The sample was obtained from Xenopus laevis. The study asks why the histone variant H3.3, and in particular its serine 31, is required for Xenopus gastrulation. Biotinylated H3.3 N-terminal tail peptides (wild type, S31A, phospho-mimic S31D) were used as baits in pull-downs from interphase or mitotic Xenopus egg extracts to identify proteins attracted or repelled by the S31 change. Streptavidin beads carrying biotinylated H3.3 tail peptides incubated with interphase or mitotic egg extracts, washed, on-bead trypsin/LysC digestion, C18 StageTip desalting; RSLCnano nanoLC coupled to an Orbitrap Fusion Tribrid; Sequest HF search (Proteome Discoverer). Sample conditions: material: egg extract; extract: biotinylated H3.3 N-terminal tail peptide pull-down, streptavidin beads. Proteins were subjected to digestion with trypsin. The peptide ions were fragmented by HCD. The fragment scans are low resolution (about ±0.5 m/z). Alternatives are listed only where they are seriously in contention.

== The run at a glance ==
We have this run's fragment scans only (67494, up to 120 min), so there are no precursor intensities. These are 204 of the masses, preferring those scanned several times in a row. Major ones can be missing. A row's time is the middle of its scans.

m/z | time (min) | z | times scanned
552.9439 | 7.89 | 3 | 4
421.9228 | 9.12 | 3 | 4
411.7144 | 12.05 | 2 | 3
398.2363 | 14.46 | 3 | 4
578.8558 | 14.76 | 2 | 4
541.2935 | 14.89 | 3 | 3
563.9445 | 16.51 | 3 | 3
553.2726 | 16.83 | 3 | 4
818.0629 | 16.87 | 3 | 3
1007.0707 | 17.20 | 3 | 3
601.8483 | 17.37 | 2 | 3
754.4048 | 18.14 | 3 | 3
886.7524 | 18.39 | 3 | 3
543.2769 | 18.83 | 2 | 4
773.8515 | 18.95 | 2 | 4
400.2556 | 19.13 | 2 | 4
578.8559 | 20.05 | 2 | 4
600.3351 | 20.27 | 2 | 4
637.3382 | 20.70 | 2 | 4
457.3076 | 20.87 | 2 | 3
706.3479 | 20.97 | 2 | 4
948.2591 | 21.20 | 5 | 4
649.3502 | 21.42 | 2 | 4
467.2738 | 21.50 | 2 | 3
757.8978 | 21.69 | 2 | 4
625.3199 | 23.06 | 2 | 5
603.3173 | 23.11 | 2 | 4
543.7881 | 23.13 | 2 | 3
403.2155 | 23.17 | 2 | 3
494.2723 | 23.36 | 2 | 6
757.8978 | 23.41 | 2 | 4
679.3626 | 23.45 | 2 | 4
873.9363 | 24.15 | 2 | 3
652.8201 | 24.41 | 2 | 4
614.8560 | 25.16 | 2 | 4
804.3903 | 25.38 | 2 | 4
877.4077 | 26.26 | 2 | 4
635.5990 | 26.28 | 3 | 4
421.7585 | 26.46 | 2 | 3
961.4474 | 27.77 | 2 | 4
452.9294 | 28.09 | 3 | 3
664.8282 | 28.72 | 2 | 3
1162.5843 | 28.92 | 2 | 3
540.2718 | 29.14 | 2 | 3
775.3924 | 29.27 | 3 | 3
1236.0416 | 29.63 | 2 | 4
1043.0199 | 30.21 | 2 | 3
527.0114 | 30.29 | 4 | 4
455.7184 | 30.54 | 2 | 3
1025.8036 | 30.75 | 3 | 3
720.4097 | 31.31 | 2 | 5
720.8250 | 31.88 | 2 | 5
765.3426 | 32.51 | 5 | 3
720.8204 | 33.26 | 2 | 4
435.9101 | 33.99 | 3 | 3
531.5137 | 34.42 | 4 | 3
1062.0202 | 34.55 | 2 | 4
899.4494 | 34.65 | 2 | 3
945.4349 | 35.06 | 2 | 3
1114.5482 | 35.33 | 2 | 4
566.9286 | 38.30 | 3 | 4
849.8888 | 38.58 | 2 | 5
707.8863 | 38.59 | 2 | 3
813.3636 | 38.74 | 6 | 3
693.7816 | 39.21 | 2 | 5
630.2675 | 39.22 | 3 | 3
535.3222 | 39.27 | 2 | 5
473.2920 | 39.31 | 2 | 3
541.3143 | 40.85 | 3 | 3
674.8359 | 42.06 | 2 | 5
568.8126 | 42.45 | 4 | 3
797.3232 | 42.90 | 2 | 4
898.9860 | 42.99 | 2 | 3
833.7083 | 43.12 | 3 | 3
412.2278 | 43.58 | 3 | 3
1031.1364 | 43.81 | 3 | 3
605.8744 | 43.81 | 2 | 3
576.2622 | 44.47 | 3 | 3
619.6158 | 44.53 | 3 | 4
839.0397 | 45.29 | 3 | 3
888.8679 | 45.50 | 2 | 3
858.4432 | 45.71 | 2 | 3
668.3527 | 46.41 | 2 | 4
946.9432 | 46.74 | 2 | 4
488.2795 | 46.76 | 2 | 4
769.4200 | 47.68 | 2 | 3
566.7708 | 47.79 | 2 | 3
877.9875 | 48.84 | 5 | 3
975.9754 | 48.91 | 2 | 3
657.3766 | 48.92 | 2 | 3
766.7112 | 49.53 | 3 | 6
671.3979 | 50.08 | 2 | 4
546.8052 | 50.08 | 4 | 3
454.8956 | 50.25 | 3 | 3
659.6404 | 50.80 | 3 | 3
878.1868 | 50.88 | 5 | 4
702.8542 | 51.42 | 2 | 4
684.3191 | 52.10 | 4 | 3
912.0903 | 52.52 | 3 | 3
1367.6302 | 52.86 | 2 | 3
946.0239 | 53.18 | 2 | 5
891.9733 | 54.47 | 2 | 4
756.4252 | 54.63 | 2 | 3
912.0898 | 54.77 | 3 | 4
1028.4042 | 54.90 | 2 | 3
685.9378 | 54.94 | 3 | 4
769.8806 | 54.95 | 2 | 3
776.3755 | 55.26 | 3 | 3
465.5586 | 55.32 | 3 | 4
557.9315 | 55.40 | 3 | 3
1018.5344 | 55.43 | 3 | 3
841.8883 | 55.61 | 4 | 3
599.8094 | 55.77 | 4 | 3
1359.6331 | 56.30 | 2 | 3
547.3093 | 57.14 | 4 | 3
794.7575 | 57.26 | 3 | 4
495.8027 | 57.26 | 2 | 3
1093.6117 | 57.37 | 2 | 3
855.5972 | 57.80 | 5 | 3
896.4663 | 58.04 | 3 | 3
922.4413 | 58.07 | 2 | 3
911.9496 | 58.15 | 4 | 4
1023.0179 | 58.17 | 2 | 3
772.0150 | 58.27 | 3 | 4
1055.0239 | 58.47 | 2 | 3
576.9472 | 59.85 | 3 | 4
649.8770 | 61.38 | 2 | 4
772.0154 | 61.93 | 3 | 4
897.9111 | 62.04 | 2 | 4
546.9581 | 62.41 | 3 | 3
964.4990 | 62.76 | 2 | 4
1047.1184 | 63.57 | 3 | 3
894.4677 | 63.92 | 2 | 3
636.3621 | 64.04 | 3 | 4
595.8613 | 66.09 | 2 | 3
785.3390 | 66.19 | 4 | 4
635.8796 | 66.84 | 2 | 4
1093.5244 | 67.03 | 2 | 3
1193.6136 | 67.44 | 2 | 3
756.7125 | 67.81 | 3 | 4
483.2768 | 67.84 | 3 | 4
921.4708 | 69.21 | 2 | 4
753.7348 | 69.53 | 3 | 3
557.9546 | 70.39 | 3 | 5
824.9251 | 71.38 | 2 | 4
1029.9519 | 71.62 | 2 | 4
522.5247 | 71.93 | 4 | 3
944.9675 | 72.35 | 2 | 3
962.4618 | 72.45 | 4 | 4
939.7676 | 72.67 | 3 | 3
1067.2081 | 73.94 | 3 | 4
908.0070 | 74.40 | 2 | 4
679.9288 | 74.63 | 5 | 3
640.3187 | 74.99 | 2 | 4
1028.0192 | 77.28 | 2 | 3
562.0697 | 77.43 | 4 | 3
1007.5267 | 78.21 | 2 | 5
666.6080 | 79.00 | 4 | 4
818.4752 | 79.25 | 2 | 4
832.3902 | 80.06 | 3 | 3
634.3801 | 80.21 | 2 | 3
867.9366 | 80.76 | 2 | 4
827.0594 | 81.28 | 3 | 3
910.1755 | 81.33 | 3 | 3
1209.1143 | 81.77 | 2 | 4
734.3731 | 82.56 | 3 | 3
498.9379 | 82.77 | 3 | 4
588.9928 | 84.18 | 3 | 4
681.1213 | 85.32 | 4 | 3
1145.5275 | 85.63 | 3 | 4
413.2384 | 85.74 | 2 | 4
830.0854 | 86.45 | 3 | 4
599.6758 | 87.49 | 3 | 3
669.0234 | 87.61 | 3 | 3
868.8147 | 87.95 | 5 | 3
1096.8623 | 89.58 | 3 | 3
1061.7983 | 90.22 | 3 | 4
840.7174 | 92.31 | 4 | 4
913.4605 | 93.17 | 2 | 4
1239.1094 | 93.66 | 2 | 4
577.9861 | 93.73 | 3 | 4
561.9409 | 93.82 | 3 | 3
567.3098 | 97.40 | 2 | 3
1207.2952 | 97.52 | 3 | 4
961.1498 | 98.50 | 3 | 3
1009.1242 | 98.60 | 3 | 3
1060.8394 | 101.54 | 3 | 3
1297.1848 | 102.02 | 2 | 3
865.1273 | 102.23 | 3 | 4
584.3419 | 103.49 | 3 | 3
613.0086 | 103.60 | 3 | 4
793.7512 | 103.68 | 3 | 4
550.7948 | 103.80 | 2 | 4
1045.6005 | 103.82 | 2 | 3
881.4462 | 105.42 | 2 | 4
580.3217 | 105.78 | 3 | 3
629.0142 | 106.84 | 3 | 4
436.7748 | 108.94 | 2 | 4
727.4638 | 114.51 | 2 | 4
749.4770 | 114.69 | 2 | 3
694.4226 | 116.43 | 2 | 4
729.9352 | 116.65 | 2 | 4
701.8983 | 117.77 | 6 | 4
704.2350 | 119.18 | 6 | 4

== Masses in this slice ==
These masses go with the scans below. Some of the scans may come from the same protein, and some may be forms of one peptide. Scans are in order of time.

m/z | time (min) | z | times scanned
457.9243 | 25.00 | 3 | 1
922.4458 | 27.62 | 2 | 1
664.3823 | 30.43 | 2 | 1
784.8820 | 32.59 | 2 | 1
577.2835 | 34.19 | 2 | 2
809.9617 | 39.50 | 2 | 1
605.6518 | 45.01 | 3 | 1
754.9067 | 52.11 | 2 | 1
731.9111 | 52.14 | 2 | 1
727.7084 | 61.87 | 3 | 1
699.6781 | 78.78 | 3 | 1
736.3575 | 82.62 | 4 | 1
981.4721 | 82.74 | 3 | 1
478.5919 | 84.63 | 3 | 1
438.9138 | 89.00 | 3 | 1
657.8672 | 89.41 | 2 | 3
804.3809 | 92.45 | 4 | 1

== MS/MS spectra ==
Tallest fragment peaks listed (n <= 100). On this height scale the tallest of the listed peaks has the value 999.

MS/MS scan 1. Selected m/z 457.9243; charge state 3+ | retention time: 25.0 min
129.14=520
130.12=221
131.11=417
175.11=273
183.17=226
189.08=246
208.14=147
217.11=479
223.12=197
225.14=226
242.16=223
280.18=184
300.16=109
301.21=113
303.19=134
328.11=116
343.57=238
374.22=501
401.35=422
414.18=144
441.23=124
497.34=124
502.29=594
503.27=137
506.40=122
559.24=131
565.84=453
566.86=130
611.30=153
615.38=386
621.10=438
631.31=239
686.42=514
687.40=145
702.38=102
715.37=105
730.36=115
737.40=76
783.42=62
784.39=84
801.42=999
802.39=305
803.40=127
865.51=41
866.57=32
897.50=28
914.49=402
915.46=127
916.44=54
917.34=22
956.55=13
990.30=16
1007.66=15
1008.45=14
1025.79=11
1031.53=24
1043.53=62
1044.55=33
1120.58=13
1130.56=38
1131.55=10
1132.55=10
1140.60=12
Peptide candidates:
1. LQSEIDALKAQR [0.99]
Protein: Keratin, type II cytoskeletal 8 (P08776) (or a close relative)
Explained peaks: 801.42 y7, 502.29 y4, 686.42 y6, 374.22 y3, 565.84 y10²⁺, 401.35 y7²⁺, 914.49 y8, 615.38 y5, 802.39 y7 M+1, 175.11 y1, 343.57 b6²⁺ or y6²⁺, 225.14 b2-NH3, 242.16 b2, 687.40 y6 M+1, 503.27 y4 M+1, 303.19 y2, 915.46 y8 M+1, 441.23 b4-NH3, 301.21 a3, 784.39 y7-NH3, 1043.53 y9, 783.42 y7-H2O, 1130.56 y10, 1044.55 y9 M+1, 897.50 y8-NH3, 1131.55 y10 M+1

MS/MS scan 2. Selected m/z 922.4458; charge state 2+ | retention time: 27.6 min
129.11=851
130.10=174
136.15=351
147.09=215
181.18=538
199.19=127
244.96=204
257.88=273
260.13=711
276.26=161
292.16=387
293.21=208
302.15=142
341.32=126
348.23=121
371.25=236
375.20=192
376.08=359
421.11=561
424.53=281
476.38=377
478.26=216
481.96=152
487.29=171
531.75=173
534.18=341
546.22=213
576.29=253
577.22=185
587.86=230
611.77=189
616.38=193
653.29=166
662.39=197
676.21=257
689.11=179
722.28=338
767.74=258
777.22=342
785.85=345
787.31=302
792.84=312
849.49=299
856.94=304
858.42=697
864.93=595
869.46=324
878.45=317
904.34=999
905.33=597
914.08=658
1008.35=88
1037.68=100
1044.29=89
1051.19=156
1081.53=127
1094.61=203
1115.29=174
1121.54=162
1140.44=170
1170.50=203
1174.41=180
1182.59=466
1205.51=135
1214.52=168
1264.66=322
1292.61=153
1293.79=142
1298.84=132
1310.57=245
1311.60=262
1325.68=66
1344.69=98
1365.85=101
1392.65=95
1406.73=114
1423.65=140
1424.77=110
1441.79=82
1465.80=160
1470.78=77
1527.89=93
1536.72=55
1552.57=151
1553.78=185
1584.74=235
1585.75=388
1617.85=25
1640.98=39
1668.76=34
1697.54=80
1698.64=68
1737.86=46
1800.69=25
Peptide candidates:
1. YQELQTSAGRYGDDLK [0.99]
Protein: Keratin, type II cytoskeletal 8 (P08776) (or a close relative)
Explained peaks: 904.34 b8-NH3, 129.11 y1-H2O, 260.13 y2, 905.33 b8-NH3 M+1, 421.11 b3, 1182.59 y11, 292.16 b2, 777.22 y14²⁺, 534.18 b4, 792.84 b14²⁺, 849.49 b15²⁺ or y7-NH3, 1310.57 y12, 1584.74 b14, 147.09 y1, 662.39 b5, 375.20 y3, 1292.61 y12-H2O, 1552.57 y14, 1293.79 y12-H2O M+1, 1423.65 y13, 1081.53 y10, 1424.77 y13 M+1, 1697.54 b15, 1698.64 b15 M+1

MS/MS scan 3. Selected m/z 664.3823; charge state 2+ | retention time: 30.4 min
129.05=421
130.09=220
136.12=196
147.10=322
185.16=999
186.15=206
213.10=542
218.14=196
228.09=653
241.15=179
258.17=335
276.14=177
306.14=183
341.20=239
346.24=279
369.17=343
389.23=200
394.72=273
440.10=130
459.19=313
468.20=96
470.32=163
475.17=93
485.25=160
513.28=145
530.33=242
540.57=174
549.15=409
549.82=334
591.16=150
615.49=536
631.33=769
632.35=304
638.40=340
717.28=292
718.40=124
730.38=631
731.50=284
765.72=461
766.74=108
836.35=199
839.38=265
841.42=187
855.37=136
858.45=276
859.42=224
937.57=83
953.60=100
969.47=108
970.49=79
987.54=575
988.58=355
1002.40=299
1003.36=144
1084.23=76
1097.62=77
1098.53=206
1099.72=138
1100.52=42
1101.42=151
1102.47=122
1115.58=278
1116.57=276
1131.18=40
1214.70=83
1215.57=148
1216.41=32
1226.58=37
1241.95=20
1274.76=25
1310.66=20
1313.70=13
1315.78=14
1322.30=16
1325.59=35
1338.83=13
Peptide candidates:
1. IVQEQVTALQAK [0.99]
Protein: Kinesin-like protein KIF15-A (kif15-a, Q91785)
Explained peaks: 185.16 a2, 631.33 y6, 730.38 y7, 987.54 y9, 213.10 b2, 129.05 y1-H2O, 988.58 y9 M+1, 147.10 y1, 459.19 y4, 632.35 y6 M+1, 731.50 y7 M+1, 346.24 y3, 1115.58 y10, 858.45 y8, 530.33 y5, 341.20 b3, 1098.53 y10-NH3, 218.14 y2, 841.42 y8-NH3 or a8, 470.32 b4, 485.25 y9-H2O²⁺, 513.28 y5-NH3, 1099.72 y10-NH3 M+1, 969.47 y9-H2O, 1214.70 y11, 1097.62 y10-H2O

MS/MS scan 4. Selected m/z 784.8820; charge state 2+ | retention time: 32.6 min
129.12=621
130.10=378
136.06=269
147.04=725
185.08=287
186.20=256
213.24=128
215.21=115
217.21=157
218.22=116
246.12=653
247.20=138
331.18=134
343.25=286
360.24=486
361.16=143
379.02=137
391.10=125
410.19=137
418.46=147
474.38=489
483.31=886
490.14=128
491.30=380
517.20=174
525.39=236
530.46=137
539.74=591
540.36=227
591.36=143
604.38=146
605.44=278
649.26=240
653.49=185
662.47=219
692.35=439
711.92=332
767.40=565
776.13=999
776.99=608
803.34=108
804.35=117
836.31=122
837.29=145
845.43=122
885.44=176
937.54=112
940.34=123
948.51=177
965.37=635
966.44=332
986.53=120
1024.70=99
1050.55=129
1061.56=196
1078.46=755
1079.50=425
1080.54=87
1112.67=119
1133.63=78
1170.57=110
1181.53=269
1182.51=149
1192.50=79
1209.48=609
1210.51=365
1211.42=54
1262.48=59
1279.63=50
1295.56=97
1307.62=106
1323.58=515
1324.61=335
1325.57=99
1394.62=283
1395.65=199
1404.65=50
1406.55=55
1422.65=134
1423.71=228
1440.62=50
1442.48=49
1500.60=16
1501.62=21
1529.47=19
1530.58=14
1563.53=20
Peptide candidates:
1. QMREYQELMNVK [0.99]
Protein: a variant or close relative of Keratin, type II cytoskeletal 8 (P08776)
Explained peaks: 776.13 precursor-H2O²⁺, 483.31 b7²⁺, 1078.46 b8, 147.04 y1, 246.12 y2, 965.37 b7, 129.12 y1-H2O, 1209.48 b9, 539.74 b8²⁺, 1323.58 b10, 360.24 y3, 1079.50 b8 M+1, 491.30 y4, 1210.51 b9 M+1, 1324.61 b10 M+1, 966.44 b7 M+1, 711.92 b11²⁺ or y11-H2O²⁺, 343.25 y3-NH3, 1394.62 a11, 605.44 b9²⁺, 1181.53 a9, 136.06 imm. Y, 662.47 b10²⁺, 517.20 a4, 604.38 y5, 361.16 y3 M+1, 1422.65 b11, 836.31 b6, 1295.56 a10, 1192.50 b9-NH3, 1440.62 y11, 1404.65 b11-H2O

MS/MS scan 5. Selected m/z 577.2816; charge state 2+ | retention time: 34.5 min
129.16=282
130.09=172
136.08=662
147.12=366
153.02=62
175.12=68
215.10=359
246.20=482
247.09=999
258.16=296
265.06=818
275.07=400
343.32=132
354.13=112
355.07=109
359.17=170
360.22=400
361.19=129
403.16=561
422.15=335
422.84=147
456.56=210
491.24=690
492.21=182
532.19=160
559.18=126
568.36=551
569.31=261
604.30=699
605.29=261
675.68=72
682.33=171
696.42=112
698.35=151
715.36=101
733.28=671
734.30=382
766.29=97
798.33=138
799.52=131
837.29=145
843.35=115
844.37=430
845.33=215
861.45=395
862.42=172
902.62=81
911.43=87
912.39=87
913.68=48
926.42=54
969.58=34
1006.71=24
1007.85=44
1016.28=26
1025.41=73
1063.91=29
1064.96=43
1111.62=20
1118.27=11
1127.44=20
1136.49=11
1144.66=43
Against scan 4, this peptide measures about 415.20 Da lighter. Recurring here: that scan's y1, y2, y3, y4 and y5.
Peptide candidates:
1. EYQELMNVK [0.99]
Protein: a variant or close relative of Keratin, type II cytoskeletal 8 (P08776)
Explained peaks: 265.06 a2, 604.30 y5, 491.24 y4, 733.28 y6, 136.08 imm. Y, 403.16 b3-H2O, 568.36 precursor-H2O²⁺, 246.20 y2, 360.22 y3, 275.07 b2-H2O, 861.45 y7, 734.30 y6 M+1, 147.12 y1, 129.16 y1-H2O, 605.29 y5 M+1, 492.21 y4 M+1, 862.42 y7 M+1, 532.19 b4-H2O, 361.19 y3 M+1, 843.35 y7-H2O, 715.36 y6-H2O, 766.29 a6

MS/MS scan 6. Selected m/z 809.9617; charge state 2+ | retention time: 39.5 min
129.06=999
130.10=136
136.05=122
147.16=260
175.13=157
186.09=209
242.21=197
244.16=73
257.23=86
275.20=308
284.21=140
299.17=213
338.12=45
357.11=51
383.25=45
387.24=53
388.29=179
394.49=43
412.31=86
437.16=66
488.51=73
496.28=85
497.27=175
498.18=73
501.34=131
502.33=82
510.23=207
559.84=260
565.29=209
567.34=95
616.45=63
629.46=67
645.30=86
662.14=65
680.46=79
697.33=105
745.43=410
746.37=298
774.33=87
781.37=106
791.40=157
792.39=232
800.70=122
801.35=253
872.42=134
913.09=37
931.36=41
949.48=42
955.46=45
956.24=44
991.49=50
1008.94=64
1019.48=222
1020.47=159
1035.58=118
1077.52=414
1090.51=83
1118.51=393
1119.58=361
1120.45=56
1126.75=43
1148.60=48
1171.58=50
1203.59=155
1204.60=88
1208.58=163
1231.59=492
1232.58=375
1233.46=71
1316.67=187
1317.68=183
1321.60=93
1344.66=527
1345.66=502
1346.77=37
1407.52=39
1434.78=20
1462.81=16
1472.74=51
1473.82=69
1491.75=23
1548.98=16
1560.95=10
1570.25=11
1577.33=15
Peptide candidates:
1. RTELENEFVLLKK [0.99]
Protein: Keratin, type II cytoskeletal 8 (P08776) (or a close relative)
Explained peaks: 129.06 a1, 1344.66 b11, 1345.66 b11 M+1, 1231.59 b10, 1118.51 b9, 1119.58 y9, 275.20 y2, 559.84 b9²⁺, 147.16 y1, 1019.48 b8, 510.23 b8²⁺, 1316.67 a11, 388.29 y3, 1020.47 b8 M+1, 1203.59 a10, 872.42 b7, 501.34 y4, 257.23 y2-H2O, 496.28 y8²⁺, 1090.51 a9, 629.46 b5, 1120.45 y9 M+1, 387.24 b3, 1472.74 b12, 991.49 a8, 1462.81 y12

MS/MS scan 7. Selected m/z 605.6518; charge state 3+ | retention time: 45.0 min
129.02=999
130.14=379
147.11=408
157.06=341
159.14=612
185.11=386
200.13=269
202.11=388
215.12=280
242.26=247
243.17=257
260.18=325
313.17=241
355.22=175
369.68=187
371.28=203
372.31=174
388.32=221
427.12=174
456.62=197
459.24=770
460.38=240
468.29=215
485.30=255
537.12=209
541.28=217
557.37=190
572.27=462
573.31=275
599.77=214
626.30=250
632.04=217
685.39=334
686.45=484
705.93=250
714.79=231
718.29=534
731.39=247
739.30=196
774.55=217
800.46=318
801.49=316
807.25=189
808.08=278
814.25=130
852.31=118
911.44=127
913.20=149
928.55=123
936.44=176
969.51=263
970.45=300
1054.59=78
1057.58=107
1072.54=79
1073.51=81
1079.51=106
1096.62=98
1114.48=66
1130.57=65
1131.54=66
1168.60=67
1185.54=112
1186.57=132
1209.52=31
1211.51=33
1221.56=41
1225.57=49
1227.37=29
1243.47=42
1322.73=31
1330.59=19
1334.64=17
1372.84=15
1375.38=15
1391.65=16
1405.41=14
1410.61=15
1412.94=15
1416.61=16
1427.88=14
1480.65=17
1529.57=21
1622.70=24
Peptide candidates:
1. SNWNKEQQDLIAQIK [0.99]
Protein: Kinesin-like protein KIF15-A (kif15-a, Q91785)
Explained peaks: 129.02 y1-H2O, 459.24 y4, 159.14 imm. W, 572.27 y5, 147.11 y1, 202.11 b2, 685.39 y6, 260.18 y2, 800.46 y7, 243.17 y2-NH3, 242.26 y2-H2O, 460.38 y4 M+1, 714.79 b12²⁺ or y12²⁺, 388.32 y3, 599.77 precursor-H2O³⁺, 371.28 y3-NH3 or b6-H2O²⁺, 807.25 y13²⁺, 928.55 y8, 1185.54 y10, 1168.60 y10-NH3, 1130.57 b9, 1225.57 b10-H2O, 1243.47 b10

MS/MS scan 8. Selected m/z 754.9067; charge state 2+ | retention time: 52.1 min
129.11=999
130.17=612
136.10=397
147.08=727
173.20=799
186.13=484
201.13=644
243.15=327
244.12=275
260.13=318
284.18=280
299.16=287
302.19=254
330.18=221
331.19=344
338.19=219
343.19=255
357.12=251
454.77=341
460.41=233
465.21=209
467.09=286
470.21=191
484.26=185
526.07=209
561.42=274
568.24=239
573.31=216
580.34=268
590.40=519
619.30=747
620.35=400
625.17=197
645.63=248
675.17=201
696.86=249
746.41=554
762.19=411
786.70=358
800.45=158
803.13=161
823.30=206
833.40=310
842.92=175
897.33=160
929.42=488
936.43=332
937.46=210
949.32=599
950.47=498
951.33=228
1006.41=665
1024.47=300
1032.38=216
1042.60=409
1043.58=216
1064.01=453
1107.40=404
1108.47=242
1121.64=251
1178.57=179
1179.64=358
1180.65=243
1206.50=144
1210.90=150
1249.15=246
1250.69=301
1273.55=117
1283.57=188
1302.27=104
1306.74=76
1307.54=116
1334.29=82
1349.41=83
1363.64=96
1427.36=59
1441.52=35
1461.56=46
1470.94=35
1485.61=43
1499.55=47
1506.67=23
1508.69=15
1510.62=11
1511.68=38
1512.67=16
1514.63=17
Peptide candidates:
1. SNQHLENILEAIK [0.99]
Protein: Kinesin-like protein KIF15-A (kif15-a, Q91785)
Explained peaks: 129.11 y1-H2O, 147.08 y1, 590.40 y10²⁺, 929.42 y8, 1042.60 y9, 1179.64 y10, 331.19 y3, 936.43 b8, 243.15 y2-NH3, 260.13 y2, 467.09 b4, 580.34 b5, 302.19 a3, 1180.65 y10 M+1, 330.18 b3, 573.31 y5, 1043.58 y9 M+1, 937.46 b8 M+1, 465.21 y8²⁺, 823.30 b7, 1178.57 b10, 800.45 y7

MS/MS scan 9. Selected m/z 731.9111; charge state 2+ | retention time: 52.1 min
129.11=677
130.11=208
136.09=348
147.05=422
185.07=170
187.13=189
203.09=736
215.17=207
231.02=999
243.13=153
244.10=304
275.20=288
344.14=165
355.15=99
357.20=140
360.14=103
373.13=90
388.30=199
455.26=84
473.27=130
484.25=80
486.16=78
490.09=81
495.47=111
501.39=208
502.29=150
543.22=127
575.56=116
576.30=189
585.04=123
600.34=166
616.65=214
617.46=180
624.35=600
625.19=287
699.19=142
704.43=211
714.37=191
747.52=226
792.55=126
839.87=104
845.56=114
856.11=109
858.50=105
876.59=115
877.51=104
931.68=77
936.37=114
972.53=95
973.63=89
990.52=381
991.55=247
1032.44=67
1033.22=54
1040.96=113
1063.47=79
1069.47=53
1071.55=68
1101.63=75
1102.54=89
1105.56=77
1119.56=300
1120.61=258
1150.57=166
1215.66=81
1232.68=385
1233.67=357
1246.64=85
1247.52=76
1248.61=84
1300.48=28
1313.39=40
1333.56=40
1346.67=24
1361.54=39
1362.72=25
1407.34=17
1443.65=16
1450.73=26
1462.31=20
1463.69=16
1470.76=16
Compared with scan 6, the neutral mass is about 156.10 Da lighter. The peaks in common include scan 6's y1, y2, y3, y4 and y9. Shifted by that mass: scan 6's b3 to 231.02 (b2 here), b5 to 473.27 (b4 here).
Peptide candidates:
1. TELENEFVLLKK [0.99]
Protein: Keratin, type II cytoskeletal 8 (P08776) (or a close relative)
Explained peaks: 231.02 b2, 203.09 a2, 129.11 y1-H2O, 147.05 y1, 1232.68 y10, 990.52 y8, 1233.67 y10 M+1, 1119.56 y9, 275.20 y2, 1120.61 y9 M+1, 991.55 y8 M+1, 747.52 y6, 501.39 y4, 388.30 y3, 600.34 y5, 344.14 b3, 699.19 b6-NH3, 473.27 b4, 876.59 y7, 858.50 y7-H2O, 972.53 y8-H2O, 1102.54 y9-NH3, 455.26 b4-H2O, 1215.66 y10-NH3, 484.25 y4-NH3, 1101.63 y9-H2O

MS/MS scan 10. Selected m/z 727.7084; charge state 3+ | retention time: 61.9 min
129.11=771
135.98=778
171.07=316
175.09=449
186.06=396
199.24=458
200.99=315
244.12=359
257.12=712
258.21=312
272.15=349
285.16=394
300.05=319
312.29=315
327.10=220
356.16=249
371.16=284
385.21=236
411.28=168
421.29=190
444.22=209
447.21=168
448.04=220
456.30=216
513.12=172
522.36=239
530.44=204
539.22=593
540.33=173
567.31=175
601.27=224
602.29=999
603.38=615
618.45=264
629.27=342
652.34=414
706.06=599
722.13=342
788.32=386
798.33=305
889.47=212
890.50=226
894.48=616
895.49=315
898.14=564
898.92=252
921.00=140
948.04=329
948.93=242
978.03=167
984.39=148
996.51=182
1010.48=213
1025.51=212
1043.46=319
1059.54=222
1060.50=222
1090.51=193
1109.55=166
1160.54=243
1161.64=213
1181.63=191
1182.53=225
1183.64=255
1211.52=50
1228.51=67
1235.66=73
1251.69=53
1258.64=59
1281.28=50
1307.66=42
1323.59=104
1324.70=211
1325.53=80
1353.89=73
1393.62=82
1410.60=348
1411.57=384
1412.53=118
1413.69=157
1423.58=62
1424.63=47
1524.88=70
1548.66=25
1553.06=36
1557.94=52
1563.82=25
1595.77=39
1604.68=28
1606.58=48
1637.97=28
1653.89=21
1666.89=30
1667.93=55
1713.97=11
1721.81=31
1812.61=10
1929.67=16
Peptide candidates:
1. NTADKEVVADLMNQIQVHR [0.98]
Protein: Kinesin-like protein KIF15-A (kif15-a, Q91785)
Explained peaks: 894.48 y7, 539.22 y4, 175.09 y1, 652.34 y5, 948.04 y16²⁺, 1043.46 b10, 312.29 y2, 895.49 y7 M+1, 618.45 y10-H2O²⁺, 522.36 b10²⁺, 890.50 y15²⁺, 448.04 y7²⁺, 1025.51 y8, 1324.70 y11, 540.33 y4 M+1, 411.28 y3, 1325.53 y11 M+1, 1235.66 y10-H2O, 1423.58 y12, 1424.63 y12 M+1, 1307.66 y11-NH3

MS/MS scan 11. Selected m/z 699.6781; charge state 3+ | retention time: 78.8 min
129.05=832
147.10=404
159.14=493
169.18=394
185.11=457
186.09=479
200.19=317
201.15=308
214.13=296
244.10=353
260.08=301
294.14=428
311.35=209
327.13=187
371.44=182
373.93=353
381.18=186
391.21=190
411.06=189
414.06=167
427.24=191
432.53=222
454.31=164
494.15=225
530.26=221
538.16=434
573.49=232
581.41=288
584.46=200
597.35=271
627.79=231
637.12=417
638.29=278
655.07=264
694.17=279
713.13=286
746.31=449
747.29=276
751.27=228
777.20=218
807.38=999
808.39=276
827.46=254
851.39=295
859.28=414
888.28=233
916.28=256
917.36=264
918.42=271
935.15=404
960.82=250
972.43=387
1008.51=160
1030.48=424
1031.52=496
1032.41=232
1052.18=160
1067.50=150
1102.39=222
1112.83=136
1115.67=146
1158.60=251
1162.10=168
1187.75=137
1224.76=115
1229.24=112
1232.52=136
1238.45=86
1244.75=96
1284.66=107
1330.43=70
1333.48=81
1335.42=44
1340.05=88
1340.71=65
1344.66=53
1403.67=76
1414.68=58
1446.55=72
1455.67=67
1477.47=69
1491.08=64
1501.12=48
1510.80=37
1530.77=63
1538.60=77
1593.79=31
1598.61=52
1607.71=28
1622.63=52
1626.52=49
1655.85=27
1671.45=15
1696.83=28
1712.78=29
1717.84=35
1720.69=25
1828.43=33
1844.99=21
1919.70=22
Peptide candidates:
1. MRLESELGNMQGLVEDFK selected as M+1 [0.98]
Protein: Keratin, type II cytoskeletal 8 (P08776) (or a close relative)
Explained peaks: 807.38 y7, 129.05 y1-H2O, 746.31 b6, 538.16 y4, 294.14 y2, 1030.48 b9, 637.12 y5, 859.28 b7, 147.10 y1, 373.93 b6²⁺, 260.08 a2, 581.41 b10²⁺, 747.29 b6 M+1, 808.39 y7 M+1, 918.42 y8-NH3, 917.36 y8-H2O, 916.28 b8, 530.26 b4, 391.21 y3-H2O, 1530.77 a14

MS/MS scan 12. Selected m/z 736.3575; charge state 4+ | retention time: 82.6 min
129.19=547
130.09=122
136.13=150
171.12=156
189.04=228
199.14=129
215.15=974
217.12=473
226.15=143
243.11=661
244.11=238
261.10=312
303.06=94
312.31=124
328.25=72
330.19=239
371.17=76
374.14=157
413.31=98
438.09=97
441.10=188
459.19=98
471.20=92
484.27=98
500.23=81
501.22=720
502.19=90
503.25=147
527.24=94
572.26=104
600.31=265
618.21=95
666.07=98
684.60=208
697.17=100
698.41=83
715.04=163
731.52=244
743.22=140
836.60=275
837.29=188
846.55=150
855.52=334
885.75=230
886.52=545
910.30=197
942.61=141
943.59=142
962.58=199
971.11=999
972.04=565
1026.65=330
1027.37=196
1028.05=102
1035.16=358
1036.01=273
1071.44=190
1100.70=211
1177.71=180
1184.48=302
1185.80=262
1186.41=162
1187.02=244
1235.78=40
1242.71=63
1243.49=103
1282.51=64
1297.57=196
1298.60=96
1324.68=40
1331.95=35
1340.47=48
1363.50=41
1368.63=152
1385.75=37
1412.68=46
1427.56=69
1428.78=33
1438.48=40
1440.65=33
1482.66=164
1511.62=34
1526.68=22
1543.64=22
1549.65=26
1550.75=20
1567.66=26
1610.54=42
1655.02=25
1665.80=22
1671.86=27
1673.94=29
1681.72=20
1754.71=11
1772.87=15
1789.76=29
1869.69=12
Peptide candidates:
1. LESELGNMQGLVEDFKNKYEDEINK [0.99]
Protein: a variant or close relative of Keratin, type II cytoskeletal 8 (P08776)
Explained peaks: 971.11 y16²⁺, 215.15 a2, 243.11 b2, 129.19 y1-H2O, 1035.16 y17²⁺, 261.10 y2, 836.60 y13²⁺, 600.31 y5-H2O, 330.19 b3, 885.75 y14²⁺, 1100.70 y18²⁺, 910.30 y7, 441.10 b4-H2O, 1186.41 y20²⁺, 374.14 y3, 136.13 imm. Y, 503.25 y4, 942.61 y15²⁺, 743.22 b7, 572.26 b5, 459.19 b4, 618.21 y5, 1427.56 y11, 1242.71 y21²⁺, 1671.86 y13, 1772.87 b16-H2O

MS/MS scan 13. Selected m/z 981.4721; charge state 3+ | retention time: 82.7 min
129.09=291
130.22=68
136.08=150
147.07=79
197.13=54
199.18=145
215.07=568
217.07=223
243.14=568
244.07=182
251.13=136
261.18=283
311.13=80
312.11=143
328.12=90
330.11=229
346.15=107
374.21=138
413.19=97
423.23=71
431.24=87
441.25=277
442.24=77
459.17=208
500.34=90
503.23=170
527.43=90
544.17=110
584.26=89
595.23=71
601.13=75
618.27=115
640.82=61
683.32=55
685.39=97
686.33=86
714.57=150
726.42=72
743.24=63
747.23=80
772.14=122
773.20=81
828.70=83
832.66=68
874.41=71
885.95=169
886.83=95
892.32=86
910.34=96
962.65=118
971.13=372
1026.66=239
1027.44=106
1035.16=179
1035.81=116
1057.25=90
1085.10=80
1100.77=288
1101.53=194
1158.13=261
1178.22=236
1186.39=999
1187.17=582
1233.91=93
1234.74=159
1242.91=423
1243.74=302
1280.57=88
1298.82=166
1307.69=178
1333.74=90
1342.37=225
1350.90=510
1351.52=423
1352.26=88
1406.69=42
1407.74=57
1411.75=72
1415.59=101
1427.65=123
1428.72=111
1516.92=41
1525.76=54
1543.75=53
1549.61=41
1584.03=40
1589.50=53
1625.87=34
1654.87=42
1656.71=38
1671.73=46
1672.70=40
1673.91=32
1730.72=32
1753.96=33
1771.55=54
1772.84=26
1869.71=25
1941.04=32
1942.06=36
The same neutral mass as scan 12, in a different charge state and at about the same time. The peaks in common include that scan's y11, y13, y14²⁺, y16²⁺, y17²⁺, y18²⁺, y20²⁺ and y21²⁺.
Peptide candidates:
1. LESELGNMQGLVEDFKNKYEDEINK [0.99]
Protein: a variant or close relative of Keratin, type II cytoskeletal 8 (P08776)
Explained peaks: 1186.39 y20²⁺, 215.07 a2, 243.14 b2, 1350.90 y23²⁺, 1242.91 y21²⁺, 971.13 y16²⁺, 129.09 y1-H2O, 1100.77 y18²⁺, 261.18 y2, 441.25 b4-H2O, 330.11 b3, 459.17 b4, 1035.16 y17²⁺, 503.23 y4, 885.95 y14²⁺, 714.57 y11²⁺, 136.08 imm. Y, 312.11 b3-H2O, 374.21 y3, 1427.65 y11, 772.14 y12²⁺ or y19³⁺, 618.27 y5, 1428.72 y11 M+1, 1415.59 y24²⁺, 910.34 y7, 1280.57 y10, 892.32 y7-H2O, 828.70 y21³⁺, 747.23 y6, 147.07 y1, 442.24 b4-H2O M+1, 874.41 b8, 743.24 b7, 640.82 y10²⁺, 1525.76 y12-NH3, 1671.73 y13, 1672.70 y13 M+1, 1942.06 y16 M+1, 1941.04 y16, 1772.84 b16-H2O

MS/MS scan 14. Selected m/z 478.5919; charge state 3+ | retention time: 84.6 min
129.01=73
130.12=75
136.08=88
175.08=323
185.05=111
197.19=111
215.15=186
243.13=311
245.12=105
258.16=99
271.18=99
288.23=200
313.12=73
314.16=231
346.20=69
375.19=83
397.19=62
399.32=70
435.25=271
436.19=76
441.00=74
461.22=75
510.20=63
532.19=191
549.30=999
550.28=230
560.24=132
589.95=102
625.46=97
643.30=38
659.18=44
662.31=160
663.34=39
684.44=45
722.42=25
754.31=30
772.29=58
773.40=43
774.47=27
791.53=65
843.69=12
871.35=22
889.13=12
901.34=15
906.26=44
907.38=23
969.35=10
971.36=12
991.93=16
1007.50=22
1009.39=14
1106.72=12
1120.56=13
Peptide candidates:
1. LEALTDEINFLR [0.99]
Protein: Keratin, type II cytoskeletal 8 (P08776) (or a close relative)
Explained peaks: 549.30 y4, 175.08 y1, 243.13 b2, 435.25 y3, 314.16 b3, 550.28 y4 M+1, 288.23 y2, 532.19 y4-NH3, 215.15 a2, 662.31 y5, 271.18 y2-NH3, 436.19 y3 M+1, 313.12 b6-H2O²⁺, 399.32 a4, 791.53 y6, 510.20 b5-H2O, 772.29 b7, 663.34 y5 M+1, 643.30 b6, 754.31 b7-H2O, 1007.50 y8, 1120.56 y9

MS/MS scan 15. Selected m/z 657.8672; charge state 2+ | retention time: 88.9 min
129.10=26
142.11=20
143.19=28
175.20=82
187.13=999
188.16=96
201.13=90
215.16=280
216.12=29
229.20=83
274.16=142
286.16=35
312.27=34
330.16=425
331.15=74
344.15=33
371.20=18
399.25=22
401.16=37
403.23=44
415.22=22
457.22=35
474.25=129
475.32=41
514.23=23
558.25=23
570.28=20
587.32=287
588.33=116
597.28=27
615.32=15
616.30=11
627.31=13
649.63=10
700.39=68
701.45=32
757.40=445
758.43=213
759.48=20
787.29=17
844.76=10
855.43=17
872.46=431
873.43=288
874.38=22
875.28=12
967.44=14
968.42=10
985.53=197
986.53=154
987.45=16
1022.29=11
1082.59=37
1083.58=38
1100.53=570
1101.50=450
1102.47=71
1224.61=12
Peptide candidates:
1. TLDLDGIIAEVR [0.99]
Protein: a variant or close relative of Keratin, type II cytoskeletal 8 (P08776)
Explained peaks: 187.13 a2, 1100.53 y10, 1101.50 y10 M+1, 757.40 y7, 872.46 y8, 330.16 b3, 873.43 y8 M+1, 587.32 y5, 215.16 b2, 758.43 y7 M+1, 985.53 y9, 986.53 y9 M+1, 274.16 y2, 474.25 y4, 588.33 y5 M+1, 175.20 y1, 403.23 y3, 475.32 y4 M+1, 1083.58 y10-NH3, 1082.59 y10-H2O, 457.22 y4-NH3, 312.27 b3-H2O, 597.28 b6-H2O, 558.25 b5, 415.22 a4, 570.28 y5-NH3, 855.43 y8-NH3, 615.32 b6

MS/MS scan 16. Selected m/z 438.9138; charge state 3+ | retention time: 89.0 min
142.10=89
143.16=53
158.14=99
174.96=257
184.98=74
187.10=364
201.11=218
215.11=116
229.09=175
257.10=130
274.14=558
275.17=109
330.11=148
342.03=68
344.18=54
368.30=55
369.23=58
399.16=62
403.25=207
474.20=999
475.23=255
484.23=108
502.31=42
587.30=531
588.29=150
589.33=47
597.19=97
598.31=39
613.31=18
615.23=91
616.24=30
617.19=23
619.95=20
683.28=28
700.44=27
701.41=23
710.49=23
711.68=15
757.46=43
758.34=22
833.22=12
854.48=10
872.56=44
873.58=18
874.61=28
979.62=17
The same neutral mass as scan 15, in a different charge state and at about the same time. Recurring here: scan 15's b6, y1, y2, y3, y4, y5, y7 and y8.
Peptide candidates:
1. TLDLDGIIAEVR [0.99]
Protein: a variant or close relative of Keratin, type II cytoskeletal 8 (P08776)
Explained peaks: 474.20 y4, 274.14 y2, 587.30 y5, 187.10 a2, 174.96 y1, 475.23 y4 M+1, 403.25 y3, 588.29 y5 M+1, 330.11 b3, 257.10 y2-NH3, 215.11 b2, 484.23 y9-H2O²⁺, 158.14 y1-NH3, 597.19 b6-H2O, 615.23 b6, 872.56 y8, 757.46 y7, 616.24 b6 M+1, 700.44 y6, 758.34 y7 M+1, 873.58 y8 M+1

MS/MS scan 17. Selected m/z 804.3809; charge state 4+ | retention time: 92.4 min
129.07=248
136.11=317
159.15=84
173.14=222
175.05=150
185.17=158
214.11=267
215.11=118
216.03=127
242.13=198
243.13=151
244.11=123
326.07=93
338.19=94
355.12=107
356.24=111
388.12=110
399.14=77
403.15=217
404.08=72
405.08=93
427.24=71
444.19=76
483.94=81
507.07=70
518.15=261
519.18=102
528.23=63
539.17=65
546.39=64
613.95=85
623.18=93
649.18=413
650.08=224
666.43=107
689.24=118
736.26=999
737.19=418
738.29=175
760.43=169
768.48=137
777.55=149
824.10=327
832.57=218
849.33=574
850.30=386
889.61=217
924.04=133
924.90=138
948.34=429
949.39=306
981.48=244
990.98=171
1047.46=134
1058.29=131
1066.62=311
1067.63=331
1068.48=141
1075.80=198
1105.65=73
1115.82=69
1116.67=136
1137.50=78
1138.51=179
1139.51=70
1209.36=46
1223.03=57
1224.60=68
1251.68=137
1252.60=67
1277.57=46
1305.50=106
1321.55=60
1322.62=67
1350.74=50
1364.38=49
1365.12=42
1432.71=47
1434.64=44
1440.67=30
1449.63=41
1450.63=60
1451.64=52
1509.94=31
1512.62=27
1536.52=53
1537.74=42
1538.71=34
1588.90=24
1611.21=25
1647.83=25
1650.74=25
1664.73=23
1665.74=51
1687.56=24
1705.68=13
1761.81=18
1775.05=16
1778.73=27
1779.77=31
Peptide candidates:
1. QLYEEELREMQSQISDTSVVLSMDNNR [0.99]
Protein: Keratin, type II cytoskeletal 8 (P08776) (or a close relative)
Explained peaks: 736.26 y6, 849.33 y7, 948.34 y8, 737.19 y6 M+1, 649.18 y5, 850.30 y7 M+1, 824.10 b13-H2O²⁺, 136.11 imm. Y, 949.39 y8 M+1, 214.11 a2, 518.15 y4, 981.48 b16-H2O²⁺, 650.08 y5 M+1, 403.15 y3, 889.61 b14²⁺, 242.13 b2, 175.05 y1, 1047.46 y9, 924.04 b15-H2O²⁺, 388.12 b3-NH3, 519.18 y4 M+1, 405.08 b3, 404.08 y3 M+1, 1321.55 b10, 1536.52 b12, 1449.63 b11, 1664.73 b13

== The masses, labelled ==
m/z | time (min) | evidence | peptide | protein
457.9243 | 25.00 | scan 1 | LQSEIDALKAQR | Keratin, type II cytoskeletal 8 (P08776) (or a close relative)
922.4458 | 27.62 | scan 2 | YQELQTSAGRYGDDLK | Keratin, type II cytoskeletal 8 (P08776) (or a close relative)
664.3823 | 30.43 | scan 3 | IVQEQVTALQAK | kif15-a
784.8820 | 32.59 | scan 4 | QMREYQELMNVK | a variant or close relative of Keratin, type II cytoskeletal 8 (P08776)
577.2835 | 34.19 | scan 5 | EYQELMNVK | a variant or close relative of Keratin, type II cytoskeletal 8 (P08776)
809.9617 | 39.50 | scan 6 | RTELENEFVLLKK | Keratin, type II cytoskeletal 8 (P08776) (or a close relative)
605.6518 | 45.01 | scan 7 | SNWNKEQQDLIAQIK | kif15-a
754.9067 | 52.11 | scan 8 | SNQHLENILEAIK | kif15-a
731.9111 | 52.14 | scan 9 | TELENEFVLLKK | Keratin, type II cytoskeletal 8 (P08776) (or a close relative)
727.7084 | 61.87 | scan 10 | NTADKEVVADLMNQIQVHR | kif15-a
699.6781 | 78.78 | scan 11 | MRLESELGNMQGLVEDFK selected as M+1 | Keratin, type II cytoskeletal 8 (P08776) (or a close relative)
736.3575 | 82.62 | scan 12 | LESELGNMQGLVEDFKNKYEDEINK | a variant or close relative of Keratin, type II cytoskeletal 8 (P08776)
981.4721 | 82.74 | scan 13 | LESELGNMQGLVEDFKNKYEDEINK | a variant or close relative of Keratin, type II cytoskeletal 8 (P08776)
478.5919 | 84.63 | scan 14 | LEALTDEINFLR | Keratin, type II cytoskeletal 8 (P08776) (or a close relative)
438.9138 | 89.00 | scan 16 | TLDLDGIIAEVR | a variant or close relative of Keratin, type II cytoskeletal 8 (P08776)
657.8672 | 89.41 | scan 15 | TLDLDGIIAEVR | a variant or close relative of Keratin, type II cytoskeletal 8 (P08776)
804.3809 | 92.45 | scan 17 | QLYEEELREMQSQISDTSVVLSMDNNR | Keratin, type II cytoskeletal 8 (P08776) (or a close relative)

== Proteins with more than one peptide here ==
- Scans 1, 2, 4, 5, 6, 9, 11, 12, 13, 14, 15, 16 and 17: 11 peptides of Keratin, type II cytoskeletal 8 (P08776) or of its close relatives.
- Scans 3, 7, 8 and 10: 4 peptides of Kinesin-like protein KIF15-A (kif15-a, Q91785). These scans cover residues 631-643, 727-738, 772-786 and 986-1004 of its 1388 residues.